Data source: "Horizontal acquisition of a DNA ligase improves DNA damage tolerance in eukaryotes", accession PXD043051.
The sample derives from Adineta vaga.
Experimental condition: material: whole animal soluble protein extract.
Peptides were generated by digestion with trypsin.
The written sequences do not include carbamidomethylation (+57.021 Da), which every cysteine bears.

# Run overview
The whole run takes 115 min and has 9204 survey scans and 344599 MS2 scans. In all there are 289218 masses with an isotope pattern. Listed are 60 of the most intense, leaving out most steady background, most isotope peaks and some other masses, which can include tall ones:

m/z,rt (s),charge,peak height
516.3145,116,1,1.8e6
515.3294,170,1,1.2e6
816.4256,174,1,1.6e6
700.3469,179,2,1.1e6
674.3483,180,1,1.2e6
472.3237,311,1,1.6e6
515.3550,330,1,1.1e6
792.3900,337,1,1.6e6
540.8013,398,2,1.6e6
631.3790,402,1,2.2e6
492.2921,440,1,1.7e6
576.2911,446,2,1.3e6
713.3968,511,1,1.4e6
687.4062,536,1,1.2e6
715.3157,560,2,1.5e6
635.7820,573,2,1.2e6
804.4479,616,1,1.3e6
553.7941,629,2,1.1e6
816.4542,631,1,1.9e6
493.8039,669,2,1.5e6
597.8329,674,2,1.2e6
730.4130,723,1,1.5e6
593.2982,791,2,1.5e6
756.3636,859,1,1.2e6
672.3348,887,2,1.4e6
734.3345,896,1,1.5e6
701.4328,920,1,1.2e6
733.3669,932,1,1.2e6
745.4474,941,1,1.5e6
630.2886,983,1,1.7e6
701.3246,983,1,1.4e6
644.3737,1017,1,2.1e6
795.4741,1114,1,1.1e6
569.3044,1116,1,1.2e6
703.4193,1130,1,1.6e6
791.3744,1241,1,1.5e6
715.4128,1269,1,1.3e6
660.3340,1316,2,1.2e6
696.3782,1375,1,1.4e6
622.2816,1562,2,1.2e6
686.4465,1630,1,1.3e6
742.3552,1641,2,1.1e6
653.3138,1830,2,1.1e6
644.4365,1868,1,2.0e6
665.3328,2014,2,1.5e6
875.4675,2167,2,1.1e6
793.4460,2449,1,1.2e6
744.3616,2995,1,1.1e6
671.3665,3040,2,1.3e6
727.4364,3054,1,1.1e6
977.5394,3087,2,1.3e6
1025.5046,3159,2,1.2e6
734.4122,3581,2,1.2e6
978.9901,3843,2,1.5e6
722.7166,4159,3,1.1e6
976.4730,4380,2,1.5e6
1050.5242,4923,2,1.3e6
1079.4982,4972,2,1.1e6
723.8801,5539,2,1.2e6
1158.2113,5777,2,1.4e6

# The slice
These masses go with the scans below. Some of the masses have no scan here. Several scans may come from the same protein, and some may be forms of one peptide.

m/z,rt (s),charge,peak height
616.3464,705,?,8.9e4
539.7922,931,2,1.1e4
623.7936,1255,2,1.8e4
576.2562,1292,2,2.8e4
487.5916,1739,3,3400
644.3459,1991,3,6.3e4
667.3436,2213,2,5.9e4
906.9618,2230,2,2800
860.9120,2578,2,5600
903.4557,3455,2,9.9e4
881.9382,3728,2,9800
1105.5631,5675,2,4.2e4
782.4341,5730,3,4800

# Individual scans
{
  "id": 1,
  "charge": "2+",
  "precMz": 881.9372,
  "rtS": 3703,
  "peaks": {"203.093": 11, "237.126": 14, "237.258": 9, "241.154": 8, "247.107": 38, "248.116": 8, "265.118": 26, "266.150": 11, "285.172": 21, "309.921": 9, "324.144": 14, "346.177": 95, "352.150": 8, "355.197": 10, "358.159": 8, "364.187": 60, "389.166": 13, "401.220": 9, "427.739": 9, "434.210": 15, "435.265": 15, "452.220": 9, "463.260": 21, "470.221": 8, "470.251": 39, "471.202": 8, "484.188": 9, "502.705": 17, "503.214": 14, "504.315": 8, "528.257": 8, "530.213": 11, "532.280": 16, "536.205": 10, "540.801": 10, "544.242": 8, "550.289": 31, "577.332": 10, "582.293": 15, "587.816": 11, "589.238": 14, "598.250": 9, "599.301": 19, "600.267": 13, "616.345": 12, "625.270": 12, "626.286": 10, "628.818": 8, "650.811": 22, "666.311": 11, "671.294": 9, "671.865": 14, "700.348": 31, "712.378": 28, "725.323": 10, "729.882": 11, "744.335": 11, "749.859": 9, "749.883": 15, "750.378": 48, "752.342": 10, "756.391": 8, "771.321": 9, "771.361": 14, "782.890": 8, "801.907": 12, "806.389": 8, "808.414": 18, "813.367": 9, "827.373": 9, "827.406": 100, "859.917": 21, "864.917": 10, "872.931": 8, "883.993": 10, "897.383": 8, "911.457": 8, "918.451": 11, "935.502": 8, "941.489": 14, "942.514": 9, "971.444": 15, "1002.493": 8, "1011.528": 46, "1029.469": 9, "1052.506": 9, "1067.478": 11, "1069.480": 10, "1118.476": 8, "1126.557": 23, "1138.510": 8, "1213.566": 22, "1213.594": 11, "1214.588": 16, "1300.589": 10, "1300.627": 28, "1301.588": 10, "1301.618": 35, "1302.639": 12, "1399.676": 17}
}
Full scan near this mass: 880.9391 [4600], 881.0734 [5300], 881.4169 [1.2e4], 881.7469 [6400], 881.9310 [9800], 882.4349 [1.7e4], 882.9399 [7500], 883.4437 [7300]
Assigned peaks: -
Call: no peptide assigned

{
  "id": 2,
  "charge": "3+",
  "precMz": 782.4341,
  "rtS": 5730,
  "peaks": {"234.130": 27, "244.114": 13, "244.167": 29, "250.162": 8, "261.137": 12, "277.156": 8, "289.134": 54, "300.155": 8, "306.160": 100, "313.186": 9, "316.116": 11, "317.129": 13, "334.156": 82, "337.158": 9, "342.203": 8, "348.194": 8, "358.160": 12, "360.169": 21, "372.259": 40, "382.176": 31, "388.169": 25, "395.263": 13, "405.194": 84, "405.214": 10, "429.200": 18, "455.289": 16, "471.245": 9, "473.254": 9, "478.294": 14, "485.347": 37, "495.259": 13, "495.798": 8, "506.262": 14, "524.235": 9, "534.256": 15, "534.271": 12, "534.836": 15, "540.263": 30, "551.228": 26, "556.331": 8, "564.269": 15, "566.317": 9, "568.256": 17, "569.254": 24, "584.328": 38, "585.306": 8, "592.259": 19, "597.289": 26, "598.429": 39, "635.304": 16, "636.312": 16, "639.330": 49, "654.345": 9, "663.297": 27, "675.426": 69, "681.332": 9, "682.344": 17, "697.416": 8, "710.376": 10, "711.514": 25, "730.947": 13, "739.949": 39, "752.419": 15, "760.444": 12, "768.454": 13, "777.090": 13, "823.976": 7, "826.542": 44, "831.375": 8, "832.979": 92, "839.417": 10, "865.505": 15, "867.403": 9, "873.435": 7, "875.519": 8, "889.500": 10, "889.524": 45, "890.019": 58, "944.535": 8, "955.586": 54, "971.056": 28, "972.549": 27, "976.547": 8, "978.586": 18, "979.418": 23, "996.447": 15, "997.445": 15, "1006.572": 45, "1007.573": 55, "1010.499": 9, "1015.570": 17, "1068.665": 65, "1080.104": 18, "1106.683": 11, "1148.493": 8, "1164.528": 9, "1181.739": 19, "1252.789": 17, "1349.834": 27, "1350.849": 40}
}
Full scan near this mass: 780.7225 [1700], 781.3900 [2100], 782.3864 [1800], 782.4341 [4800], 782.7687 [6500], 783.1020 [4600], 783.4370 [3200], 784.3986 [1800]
Assigned peaks: y2 +PK at 244.167, y3 +K at 372.259, y4 +I at 485.347, y5 +L at 598.429, y6 +I at 711.514, y7 +D at 826.542, y8 +E at 955.586, y8^2 at 478.294, y9 +L at 1068.665, y9^2 at 534.836, y10 +L at 1181.739, y11 +A at 1252.789, y12 +P at 1349.834, y12^2 at 675.426, y13^2 +E at 739.949, y15^2 +GE at 832.979, y16^2 +I at 889.524, y17^2 +Y at 971.056, y18^2 +A at 1006.572, y19^2 +F at 1080.104, b2 +WF at 334.156, b3 +A at 405.194, b4 +Y at 568.256, b5 +I at 681.332, b7 +GE at 867.403, b8 +E at 996.447, b10 +PA at 1164.528, y13-18^2 at 730.947, y15-18^2 at 823.976, a2 at 306.160, a4 at 540.263, YI internal at 277.156, IGE internal at 300.155, GEE internal at 316.116, DIL internal at 342.203, AYI internal at 348.194, LED internal at 358.160, FAY internal at 382.176, PALL internal at 395.263, AYIG internal at 405.214, IGEE internal at 429.200, DILI internal at 455.289, LLED internal at 471.245, FAYI internal at 495.259, y16^2 isotope at 890.019, b8 isotope at 997.445, y12 isotope at 1350.849
Call: WFAYIGEEPALLEDILIKPK
Match probability: 99%

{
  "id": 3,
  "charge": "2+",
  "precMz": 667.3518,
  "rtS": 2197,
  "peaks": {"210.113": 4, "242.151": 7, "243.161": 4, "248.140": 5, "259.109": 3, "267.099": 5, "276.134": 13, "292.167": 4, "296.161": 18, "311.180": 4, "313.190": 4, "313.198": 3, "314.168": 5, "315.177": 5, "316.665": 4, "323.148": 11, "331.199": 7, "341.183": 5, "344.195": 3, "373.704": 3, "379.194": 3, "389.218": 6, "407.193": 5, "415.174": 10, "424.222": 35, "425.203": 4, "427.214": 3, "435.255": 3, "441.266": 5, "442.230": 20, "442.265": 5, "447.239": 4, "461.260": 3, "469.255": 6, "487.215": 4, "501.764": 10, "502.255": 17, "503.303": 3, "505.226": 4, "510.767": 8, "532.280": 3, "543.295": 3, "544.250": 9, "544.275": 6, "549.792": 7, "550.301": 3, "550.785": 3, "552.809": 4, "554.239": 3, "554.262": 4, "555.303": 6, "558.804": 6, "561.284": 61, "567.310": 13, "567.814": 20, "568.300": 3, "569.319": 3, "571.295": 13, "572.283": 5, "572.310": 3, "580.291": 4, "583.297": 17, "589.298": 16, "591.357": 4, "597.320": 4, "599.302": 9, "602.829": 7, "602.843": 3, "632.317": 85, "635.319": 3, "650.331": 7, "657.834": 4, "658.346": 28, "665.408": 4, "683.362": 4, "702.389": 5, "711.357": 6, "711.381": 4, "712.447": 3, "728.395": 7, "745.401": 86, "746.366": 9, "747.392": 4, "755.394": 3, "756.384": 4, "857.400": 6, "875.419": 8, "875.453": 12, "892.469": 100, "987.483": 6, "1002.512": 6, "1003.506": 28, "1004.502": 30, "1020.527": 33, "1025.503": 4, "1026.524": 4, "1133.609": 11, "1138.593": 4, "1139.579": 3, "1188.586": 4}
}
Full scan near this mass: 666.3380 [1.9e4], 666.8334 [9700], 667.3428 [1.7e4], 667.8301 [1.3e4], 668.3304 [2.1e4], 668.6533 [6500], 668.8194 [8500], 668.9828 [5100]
Assigned peaks: y3 +NYK at 424.222, y4 +H at 561.284, y5 +A at 632.317, y5^2 at 316.665, y6 +I at 745.401, y7 +F at 892.469, y8 +Q at 1020.527, y8^2 at 510.767, y9 +L at 1133.609, y9^2 at 567.310, y10^2 +A at 602.829, b3 +EAL at 314.168, b4 +Q at 442.230, b5 +F at 589.298, b6 +I at 702.389, y2-18 at 292.167, y3-17 at 407.193, y4-17 at 544.250, y7-17 at 875.453, y8-17 at 1003.506, y8-17^2 at 502.255, b3-18 at 296.161, b4-17 at 425.203, b5-18 at 571.295, p-18^2 at 658.346, LQ internal at 242.151, QF-28 internal at 248.140, QF internal at 276.134, ALQ internal at 313.190, AHN internal at 323.148, LQF internal at 389.218, HNY internal at 415.174, FIAH internal at 469.255, y8-17 isotope at 1004.502
Call: EALQFIAHNYK
Match probability: 99%

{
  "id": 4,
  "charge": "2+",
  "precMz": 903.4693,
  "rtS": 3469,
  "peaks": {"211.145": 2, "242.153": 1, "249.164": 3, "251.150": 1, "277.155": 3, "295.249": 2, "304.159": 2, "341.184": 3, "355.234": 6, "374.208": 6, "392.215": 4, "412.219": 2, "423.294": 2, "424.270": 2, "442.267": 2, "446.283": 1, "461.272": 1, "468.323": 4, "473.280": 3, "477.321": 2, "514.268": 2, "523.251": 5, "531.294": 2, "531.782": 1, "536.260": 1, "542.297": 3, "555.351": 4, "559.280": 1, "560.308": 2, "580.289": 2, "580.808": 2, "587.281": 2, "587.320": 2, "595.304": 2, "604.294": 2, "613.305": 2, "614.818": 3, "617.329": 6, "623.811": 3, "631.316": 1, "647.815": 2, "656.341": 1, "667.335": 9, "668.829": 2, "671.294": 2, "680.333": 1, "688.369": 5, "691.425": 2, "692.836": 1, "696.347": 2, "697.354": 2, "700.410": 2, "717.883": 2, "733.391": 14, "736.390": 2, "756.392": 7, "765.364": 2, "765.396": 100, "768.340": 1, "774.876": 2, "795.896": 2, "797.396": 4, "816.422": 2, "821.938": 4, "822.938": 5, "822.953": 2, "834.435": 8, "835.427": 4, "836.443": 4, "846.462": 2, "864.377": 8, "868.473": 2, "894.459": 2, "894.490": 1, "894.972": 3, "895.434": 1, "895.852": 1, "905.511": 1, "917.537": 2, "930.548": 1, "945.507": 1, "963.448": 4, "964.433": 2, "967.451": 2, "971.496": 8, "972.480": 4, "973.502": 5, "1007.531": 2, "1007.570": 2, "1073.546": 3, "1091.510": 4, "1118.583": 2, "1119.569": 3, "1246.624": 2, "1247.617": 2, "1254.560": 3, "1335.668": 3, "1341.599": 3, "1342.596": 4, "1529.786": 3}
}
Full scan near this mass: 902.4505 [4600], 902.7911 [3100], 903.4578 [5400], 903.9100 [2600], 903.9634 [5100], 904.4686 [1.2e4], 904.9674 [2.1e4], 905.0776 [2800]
Assigned peaks: y4 at 392.215, y5 +M at 523.251, y7 +PL at 733.391, y8 +T at 834.435, y9 +H at 971.496, y10 +F at 1118.583, y11^2 +A at 595.304, y12 +G at 1246.624, y12^2 at 623.811, y13^2 +S at 667.335, y15 +PV at 1529.786, y15^2 at 765.396, y16^2 +L at 821.938, b2 +YL at 277.155, b3 +P at 374.208, b4 +V at 473.280, b5 +S at 560.308, b6 +G at 617.329, b7 +A at 688.369, b8 +F at 835.427, b9 +H at 972.480, b10 +T at 1073.546, y8-18 at 816.422, y12-18^2 at 614.818, y15-18^2 at 756.392, b5-18 at 542.297, a2 at 249.164, p-18^2 at 894.459, LP internal at 211.145, PVSG internal at 341.184, PVSGA internal at 412.219, y12 isotope at 1247.617
Call: YLPVSGAFHTPLMSSAK
Match probability: 99%

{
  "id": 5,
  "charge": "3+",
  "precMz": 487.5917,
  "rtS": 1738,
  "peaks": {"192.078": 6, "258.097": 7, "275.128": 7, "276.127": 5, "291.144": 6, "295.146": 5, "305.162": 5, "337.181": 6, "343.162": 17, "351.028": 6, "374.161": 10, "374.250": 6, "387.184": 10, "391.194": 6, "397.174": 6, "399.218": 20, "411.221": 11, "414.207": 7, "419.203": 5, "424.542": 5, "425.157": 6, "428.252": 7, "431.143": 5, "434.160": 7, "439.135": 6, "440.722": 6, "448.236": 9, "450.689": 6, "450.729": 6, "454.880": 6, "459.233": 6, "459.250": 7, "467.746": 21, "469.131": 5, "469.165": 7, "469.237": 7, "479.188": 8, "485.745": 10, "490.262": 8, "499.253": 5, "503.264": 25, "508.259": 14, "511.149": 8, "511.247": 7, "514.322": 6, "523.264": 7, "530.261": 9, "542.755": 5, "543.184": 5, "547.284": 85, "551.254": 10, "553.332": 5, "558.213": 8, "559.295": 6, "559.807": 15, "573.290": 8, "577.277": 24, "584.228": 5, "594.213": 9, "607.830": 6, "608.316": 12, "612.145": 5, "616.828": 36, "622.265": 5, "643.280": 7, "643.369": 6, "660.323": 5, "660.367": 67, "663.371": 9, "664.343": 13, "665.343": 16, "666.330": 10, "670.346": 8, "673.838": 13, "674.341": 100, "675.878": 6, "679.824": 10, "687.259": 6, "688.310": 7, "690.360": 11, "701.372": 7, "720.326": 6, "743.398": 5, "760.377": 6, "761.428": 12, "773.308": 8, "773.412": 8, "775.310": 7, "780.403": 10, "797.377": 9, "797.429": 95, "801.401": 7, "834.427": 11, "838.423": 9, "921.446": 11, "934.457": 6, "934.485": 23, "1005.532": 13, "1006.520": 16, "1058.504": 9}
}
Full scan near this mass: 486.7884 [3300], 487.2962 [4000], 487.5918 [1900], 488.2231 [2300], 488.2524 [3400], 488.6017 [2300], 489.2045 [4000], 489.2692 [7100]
Assigned peaks: y3 +TDR at 391.194, y4 +V at 490.262, y5 +G at 547.284, y6 +L at 660.367, y7 +H at 797.429, y7^2 at 399.218, y8 +H at 934.485, y8^2 at 467.746, y9 +A at 1005.532, y9^2 at 503.264, y10^2 +I at 559.807, y11^2 +N at 616.828, y12^2 +D at 674.341, b3 +LDN at 343.162, b6 +IAH at 664.343, b7 +H at 801.401, y5-17 at 530.261, y7-17 at 780.403, y8-17^2 at 459.233, y11-18^2 at 607.830, y11-17^2 at 608.316, y12-18^2 at 665.343, IAHH internal at 459.250
Call: LDNIAHHLGVTDR
Match probability: 99%

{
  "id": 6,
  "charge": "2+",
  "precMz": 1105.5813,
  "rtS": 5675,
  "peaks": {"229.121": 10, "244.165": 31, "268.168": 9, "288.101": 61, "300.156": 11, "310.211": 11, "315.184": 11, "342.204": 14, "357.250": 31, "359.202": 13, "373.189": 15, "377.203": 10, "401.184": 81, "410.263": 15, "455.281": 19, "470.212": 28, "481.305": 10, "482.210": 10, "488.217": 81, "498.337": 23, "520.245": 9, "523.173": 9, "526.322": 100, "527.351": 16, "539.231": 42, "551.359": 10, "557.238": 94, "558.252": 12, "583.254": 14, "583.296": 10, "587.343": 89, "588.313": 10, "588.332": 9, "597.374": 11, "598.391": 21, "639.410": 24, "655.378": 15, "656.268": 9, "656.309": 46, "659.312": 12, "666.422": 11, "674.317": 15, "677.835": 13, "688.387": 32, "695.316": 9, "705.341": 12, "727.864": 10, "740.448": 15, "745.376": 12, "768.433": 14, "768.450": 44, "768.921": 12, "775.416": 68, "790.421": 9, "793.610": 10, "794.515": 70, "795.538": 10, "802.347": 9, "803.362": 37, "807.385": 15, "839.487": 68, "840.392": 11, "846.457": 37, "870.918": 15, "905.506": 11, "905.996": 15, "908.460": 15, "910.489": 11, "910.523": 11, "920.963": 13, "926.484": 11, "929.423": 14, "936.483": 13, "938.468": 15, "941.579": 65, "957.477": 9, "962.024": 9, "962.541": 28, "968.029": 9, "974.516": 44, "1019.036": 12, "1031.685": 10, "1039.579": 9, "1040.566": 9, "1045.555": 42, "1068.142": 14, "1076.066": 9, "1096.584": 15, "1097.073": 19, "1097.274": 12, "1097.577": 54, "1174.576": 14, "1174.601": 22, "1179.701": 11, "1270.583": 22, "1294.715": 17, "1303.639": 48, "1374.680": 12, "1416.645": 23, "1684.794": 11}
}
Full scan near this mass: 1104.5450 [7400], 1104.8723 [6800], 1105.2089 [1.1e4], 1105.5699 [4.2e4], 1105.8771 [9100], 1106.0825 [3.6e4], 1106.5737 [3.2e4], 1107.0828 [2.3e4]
Assigned peaks: -
Call: unknown

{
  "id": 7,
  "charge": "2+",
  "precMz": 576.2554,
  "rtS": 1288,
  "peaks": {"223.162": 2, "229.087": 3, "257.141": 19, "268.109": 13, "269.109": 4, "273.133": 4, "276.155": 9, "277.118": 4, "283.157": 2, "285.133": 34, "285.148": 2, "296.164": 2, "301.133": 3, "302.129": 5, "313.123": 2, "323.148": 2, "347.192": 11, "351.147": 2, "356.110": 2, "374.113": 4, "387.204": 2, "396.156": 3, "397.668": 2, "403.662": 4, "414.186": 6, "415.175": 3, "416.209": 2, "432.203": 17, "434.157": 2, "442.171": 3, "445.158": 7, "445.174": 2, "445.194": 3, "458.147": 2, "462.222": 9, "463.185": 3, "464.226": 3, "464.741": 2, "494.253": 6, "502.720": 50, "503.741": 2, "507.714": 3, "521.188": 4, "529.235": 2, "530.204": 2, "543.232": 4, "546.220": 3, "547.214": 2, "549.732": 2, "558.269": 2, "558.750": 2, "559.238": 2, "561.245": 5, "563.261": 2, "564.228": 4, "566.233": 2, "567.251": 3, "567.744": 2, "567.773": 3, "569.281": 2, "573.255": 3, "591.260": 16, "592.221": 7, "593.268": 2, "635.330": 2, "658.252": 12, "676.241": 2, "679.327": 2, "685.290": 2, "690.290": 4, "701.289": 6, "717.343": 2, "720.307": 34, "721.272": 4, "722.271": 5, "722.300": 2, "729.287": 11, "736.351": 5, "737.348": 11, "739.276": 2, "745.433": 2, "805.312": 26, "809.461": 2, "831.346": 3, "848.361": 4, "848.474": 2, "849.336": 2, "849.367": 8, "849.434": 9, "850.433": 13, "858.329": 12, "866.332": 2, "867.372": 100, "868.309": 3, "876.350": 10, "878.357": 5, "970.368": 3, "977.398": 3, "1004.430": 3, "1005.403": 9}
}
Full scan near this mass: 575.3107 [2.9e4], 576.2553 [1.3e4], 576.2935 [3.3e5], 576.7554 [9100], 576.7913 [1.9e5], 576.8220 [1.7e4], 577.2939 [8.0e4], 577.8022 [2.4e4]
Assigned peaks: y2 +EK at 276.155, y3 +A at 347.192, y4 +D at 462.222, y5 +E at 591.260, y6 +E at 720.307, y7 +F at 867.372, y8 +H at 1004.430, y8^2 at 502.720, b2 +FH at 285.133, b3 +F at 432.203, b4 +E at 561.245, b5 +E at 690.290, b6 +D at 805.312, b7 +A at 876.350, b8 +E at 1005.403, y4-17 at 445.194, y5-18 at 573.255, y7-18 at 849.367, b3-18 at 414.186, b4-18 at 543.232, b7-18 at 858.329, a2 at 257.141, a7 at 848.361, a8 at 977.398, p-18^2 at 567.251, p-17^2 at 567.744, FE internal at 277.118, EEDA internal at 445.158, FEED internal at 521.188
Call: FHFEEDAEK
Match probability: 75%

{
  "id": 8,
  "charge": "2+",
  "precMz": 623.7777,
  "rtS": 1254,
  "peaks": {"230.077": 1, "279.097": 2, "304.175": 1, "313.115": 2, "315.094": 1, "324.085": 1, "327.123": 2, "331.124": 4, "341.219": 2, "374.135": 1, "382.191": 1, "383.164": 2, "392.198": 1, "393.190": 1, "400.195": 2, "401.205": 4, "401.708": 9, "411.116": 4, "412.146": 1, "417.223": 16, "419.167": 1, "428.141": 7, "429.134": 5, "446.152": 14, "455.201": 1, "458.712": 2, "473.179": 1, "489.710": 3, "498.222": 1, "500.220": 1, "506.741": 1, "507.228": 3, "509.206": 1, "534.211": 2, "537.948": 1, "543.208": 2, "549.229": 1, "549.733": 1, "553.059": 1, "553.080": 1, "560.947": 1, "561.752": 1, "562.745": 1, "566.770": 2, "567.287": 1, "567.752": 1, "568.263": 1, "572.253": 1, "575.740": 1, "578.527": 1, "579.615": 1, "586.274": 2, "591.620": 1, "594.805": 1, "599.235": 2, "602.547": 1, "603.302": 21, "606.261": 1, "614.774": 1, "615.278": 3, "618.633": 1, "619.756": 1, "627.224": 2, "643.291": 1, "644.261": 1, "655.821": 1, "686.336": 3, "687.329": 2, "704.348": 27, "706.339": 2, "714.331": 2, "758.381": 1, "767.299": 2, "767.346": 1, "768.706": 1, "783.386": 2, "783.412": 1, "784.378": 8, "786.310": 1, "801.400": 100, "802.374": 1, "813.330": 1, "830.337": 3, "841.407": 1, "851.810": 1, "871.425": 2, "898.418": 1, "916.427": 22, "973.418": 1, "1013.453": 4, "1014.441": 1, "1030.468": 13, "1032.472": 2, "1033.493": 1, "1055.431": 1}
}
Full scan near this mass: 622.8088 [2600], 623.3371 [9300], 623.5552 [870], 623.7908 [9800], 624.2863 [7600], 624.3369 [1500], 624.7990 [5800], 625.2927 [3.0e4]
Assigned peaks: y3 +NQR at 417.223, y4 +W at 603.302, y5 +T at 704.348, y6 +P at 801.400, y6^2 at 401.205, y7 +D at 916.427, y7^2 at 458.712, y8 +N at 1030.468, b3 +DTN at 331.124, b4 +D at 446.152, b5 +P at 543.208, b6 +T at 644.261, b7 +W at 830.337, y3-17 at 400.195, y4-17 at 586.274, y5-18 at 686.336, y5-17 at 687.329, y6-18 at 783.386, y6-17 at 784.378, y6-18^2 at 392.198, y7-18 at 898.418, y8-17 at 1013.453, y8-18^2 at 506.741, y8-17^2 at 507.228, b3-18 at 313.115, b4-18 at 428.141, b6-17 at 627.224, p-18^2 at 614.774, ND internal at 230.077
Call: DTNDPTWNQR
Match probability: 99%

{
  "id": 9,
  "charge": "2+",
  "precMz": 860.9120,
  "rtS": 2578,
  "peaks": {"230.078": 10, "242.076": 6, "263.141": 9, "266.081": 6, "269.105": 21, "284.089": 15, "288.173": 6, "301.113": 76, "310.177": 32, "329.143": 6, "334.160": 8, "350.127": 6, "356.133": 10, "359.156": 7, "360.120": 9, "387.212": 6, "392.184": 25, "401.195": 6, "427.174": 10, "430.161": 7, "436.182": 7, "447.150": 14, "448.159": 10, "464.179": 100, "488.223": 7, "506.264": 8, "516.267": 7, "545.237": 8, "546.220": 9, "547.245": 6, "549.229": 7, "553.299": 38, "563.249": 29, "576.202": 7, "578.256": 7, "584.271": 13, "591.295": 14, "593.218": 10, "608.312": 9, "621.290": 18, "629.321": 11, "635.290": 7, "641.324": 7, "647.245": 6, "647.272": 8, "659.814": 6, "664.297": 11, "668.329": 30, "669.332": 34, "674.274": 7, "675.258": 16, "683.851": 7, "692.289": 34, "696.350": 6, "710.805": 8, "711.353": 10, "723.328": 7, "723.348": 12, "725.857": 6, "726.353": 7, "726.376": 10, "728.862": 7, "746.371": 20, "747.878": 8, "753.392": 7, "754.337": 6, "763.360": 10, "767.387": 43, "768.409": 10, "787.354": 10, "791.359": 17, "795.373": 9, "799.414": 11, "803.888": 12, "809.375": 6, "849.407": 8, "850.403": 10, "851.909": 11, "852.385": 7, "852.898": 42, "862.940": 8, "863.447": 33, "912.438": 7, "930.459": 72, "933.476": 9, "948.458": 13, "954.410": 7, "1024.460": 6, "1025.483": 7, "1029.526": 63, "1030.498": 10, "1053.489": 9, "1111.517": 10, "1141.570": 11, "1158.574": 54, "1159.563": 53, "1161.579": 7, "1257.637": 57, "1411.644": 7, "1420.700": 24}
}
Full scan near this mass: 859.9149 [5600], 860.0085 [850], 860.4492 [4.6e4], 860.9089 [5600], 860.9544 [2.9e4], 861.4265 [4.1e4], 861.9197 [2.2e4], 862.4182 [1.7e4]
Assigned peaks: y2 +YK at 310.177, y4 +KD at 553.299, y5 +D at 668.329, y6 +V at 767.387, y7 +Y at 930.459, y8 +V at 1029.526, y9 +E at 1158.574, y10 +V at 1257.637, y10^2 at 629.321, y11 +Y at 1420.700, y12^2 +A at 746.371, y13^2 +D at 803.888, b2 +ND at 230.078, b3 +A at 301.113, b4 +Y at 464.179, b5 +V at 563.249, b6 +E at 692.289, b7 +V at 791.359, b9 +YV at 1053.489, b12 +DKD at 1411.644, y7-18 at 912.438, y8-18^2 at 506.264, y13-17^2 at 795.373, b3-17 at 284.089, b4-17 at 447.150, b5-18 at 545.237, b5-17 at 546.220, b6-18 at 674.274, b6-17 at 675.258, a4 at 436.182, a6 at 664.297, a7 at 763.360, p-18^2 at 851.909, p-17^2 at 852.385, YV internal at 263.141, DKD internal at 359.156, YVE internal at 392.184
Call: NDAYVEVYVDKDYK
Match probability: 99%

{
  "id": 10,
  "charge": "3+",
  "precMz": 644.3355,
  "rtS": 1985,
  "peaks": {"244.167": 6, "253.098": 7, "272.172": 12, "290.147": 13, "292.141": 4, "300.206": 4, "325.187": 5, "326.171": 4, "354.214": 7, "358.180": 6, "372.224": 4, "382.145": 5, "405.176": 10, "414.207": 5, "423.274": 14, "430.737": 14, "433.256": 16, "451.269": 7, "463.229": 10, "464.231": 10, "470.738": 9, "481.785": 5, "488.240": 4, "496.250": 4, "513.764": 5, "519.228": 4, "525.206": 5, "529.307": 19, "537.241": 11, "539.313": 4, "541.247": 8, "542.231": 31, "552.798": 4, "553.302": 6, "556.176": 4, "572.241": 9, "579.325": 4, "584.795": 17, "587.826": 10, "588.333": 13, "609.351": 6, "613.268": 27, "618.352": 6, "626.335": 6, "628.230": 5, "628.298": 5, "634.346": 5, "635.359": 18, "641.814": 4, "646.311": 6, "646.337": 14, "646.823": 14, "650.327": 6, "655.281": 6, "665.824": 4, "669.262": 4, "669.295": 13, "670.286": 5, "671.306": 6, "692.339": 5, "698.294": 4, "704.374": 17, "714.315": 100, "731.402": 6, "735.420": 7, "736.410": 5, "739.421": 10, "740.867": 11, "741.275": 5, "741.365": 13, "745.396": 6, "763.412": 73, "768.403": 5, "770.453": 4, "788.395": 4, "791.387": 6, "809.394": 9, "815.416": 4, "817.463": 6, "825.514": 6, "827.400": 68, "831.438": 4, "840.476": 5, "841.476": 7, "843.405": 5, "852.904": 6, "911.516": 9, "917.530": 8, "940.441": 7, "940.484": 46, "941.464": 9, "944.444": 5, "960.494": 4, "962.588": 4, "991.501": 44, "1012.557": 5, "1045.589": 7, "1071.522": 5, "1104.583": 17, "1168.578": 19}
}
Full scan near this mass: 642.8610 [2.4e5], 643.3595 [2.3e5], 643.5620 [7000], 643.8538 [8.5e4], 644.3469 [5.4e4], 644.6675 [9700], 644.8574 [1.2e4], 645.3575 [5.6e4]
Assigned peaks: y2 +DR at 290.147, y3 +D at 405.176, y4 +H at 542.231, y5 +A at 613.268, y6 +T at 714.315, y7 +I at 827.400, y7^2 at 414.207, y8 +I at 940.484, y8^2 at 470.738, y9 +M at 1071.522, y10 +P at 1168.578, y10^2 at 584.795, y12^2 +SQ at 692.339, y13^2 +P at 740.867, y14^2 +H at 809.394, y15^2 +S at 852.904, b4 at 451.269, b6 +PS at 635.359, b7 +Q at 763.412, b8^2 +P at 430.737, b9 +M at 991.501, b9^2 at 496.250, b10 +I at 1104.583, b10^2 at 552.798, b11^2 +I at 609.351, y4-17 at 525.206, b4-18 at 433.256, b7-18 at 745.396, a4 at 423.274, a7 at 735.420, PSQPM internal at 541.247, y13^2 isotope at 741.365
Call: LISHPSQPMIITAHDDR
Match probability: 99%

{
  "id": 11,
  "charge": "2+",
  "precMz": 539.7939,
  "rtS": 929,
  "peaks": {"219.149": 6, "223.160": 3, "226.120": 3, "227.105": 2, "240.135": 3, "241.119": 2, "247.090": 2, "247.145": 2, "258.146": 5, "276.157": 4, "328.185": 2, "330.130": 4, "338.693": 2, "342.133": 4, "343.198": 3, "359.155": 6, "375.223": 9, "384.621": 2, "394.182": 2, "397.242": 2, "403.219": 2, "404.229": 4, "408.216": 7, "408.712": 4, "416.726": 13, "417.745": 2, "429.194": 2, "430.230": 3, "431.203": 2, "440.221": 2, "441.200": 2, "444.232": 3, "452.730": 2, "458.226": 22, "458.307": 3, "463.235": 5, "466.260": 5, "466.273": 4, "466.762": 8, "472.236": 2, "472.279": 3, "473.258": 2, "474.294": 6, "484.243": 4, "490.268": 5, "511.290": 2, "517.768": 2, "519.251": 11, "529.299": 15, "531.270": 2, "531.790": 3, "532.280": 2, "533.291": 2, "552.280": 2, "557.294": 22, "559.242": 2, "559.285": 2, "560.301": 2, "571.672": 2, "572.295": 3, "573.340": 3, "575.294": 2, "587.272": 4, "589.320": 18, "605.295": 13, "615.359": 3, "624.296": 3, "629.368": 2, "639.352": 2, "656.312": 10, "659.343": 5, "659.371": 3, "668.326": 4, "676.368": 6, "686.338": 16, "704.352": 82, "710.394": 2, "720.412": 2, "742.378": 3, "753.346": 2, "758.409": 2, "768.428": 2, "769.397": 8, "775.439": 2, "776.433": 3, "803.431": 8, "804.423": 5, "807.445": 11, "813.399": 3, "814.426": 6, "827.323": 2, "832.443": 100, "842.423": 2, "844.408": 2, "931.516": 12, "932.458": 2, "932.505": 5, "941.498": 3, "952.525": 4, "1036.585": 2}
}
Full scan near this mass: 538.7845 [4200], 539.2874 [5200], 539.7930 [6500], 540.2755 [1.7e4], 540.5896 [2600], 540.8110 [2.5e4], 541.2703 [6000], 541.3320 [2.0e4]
Assigned peaks: y3 +IDK at 375.223, y4 +V at 474.294, y5 +D at 589.320, y7 +KD at 832.443, y7^2 at 416.726, y8 +V at 931.516, y8^2 at 466.260, b2 +FV at 247.145, b4 +KD at 490.268, b5 +D at 605.295, y5-17 at 572.295, y7-18 at 814.426, y7-17^2 at 408.216, b8-17^2 at 458.226, a2 at 219.149, DVI internal at 328.185, DDV internal at 330.130, VKD internal at 343.198, KDD internal at 359.155
Call: FVKDDVIDK
Match probability: 99%

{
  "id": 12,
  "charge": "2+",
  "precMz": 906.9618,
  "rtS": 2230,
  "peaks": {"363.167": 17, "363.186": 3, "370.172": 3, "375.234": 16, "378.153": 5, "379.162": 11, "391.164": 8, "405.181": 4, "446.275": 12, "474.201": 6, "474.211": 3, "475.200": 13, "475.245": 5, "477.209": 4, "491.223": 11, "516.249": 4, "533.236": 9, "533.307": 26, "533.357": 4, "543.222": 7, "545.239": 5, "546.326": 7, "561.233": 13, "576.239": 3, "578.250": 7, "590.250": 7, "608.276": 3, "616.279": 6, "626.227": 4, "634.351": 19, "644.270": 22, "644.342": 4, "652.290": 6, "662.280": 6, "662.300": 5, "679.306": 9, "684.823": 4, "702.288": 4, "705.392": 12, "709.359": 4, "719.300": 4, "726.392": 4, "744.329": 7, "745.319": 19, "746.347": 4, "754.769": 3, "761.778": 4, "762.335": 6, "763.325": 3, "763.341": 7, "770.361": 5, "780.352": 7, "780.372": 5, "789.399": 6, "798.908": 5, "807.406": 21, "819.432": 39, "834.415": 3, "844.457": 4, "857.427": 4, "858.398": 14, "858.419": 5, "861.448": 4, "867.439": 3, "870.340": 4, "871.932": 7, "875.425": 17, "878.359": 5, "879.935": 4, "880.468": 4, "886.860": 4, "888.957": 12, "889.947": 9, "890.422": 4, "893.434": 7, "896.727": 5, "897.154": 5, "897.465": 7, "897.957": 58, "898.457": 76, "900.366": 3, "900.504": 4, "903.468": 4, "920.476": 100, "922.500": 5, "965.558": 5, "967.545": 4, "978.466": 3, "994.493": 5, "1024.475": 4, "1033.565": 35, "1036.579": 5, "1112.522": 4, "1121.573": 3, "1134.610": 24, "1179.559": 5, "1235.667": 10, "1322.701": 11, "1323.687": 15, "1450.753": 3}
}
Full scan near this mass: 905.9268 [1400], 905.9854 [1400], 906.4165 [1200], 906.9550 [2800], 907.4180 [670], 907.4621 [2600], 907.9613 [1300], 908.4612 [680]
Assigned peaks: y3 +SIR at 375.234, y4 +A at 446.275, y5 +S at 533.307, y6 +T at 634.351, y7 +A at 705.392, y8 +N at 819.432, y9 +T at 920.476, y10 +I at 1033.565, y11 +T at 1134.610, y12 +T at 1235.667, y13 +S at 1322.701, y14 +Q at 1450.753, y15^2 +Y at 807.406, b3 +QAY at 363.167, b4 +Q at 491.223, b5 +S at 578.250, b6 +T at 679.306, b7 +T at 780.352, b8 +I at 893.434, b9 +T at 994.493, b11 +NA at 1179.559, y9-17 at 903.468, y15-17^2 at 798.908, y16-17^2 at 834.415, b4-17 at 474.201, b5-17 at 561.233, b6-17 at 662.280, b7-18 at 762.335, b7-17 at 763.325, b8-18 at 875.425, p-18^2 at 897.957, p-17^2 at 898.457, YQS internal at 379.162
Call: QAYQSTTITNATSASIR
Match probability: 99%

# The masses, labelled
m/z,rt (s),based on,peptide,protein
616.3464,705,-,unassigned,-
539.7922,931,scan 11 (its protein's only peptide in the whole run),FVKDDVIDK,Glycolipid transfer protein domain-containing protein (A0A818N6B8) (rests on one peptide)
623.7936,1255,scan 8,DTNDPTWNQR,C2 domain-containing protein (A0A814VGA1)
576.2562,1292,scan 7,FHFEEDAEK (uncertain),-
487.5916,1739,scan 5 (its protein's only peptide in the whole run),LDNIAHHLGVTDR,Uncharacterized protein (A0A814X8M4) (rests on one peptide)
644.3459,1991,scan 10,LISHPSQPMIITAHDDR,Striatin N-terminal domain-containing protein (A0A813Y925)
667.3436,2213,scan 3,EALQFIAHNYK,[acyl-carrier-protein] S-malonyltransferase (A0A813YJT0)
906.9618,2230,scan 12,QAYQSTTITNATSASIR,Striatin N-terminal domain-containing protein (A0A813Y925)
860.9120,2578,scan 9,NDAYVEVYVDKDYK,C2 domain-containing protein (A0A814VGA1)
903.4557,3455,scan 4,YLPVSGAFHTPLMSSAK,[acyl-carrier-protein] S-malonyltransferase (A0A813YJT0)
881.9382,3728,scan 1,unassigned,-
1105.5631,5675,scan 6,unassigned,-
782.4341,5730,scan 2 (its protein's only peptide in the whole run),WFAYIGEEPALLEDILIKPK,Glutamine amidotransferase type-2 domain-containing protein (A0A815YT77) (rests on one peptide)

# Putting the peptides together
- Scans 3 and 4: 2 peptides of [acyl-carrier-protein] S-malonyltransferase (EDS130_LOCUS8997, A0A813YJT0, Adineta ricciae). These scans cover residues 289-299 and 308-324 of its 421 residues.
- Scans 8 and 9: 2 peptides of C2 domain-containing protein (EDS130_LOCUS24637, A0A814VGA1, Adineta ricciae). These scans cover residues 208-221 and 229-238 of its 308 residues.
- Scans 10 and 12: 2 peptides of Striatin N-terminal domain-containing protein (EDS130_LOCUS19860, A0A813Y925, Adineta ricciae). These scans cover residues 335-351 and 640-656 of its 750 residues.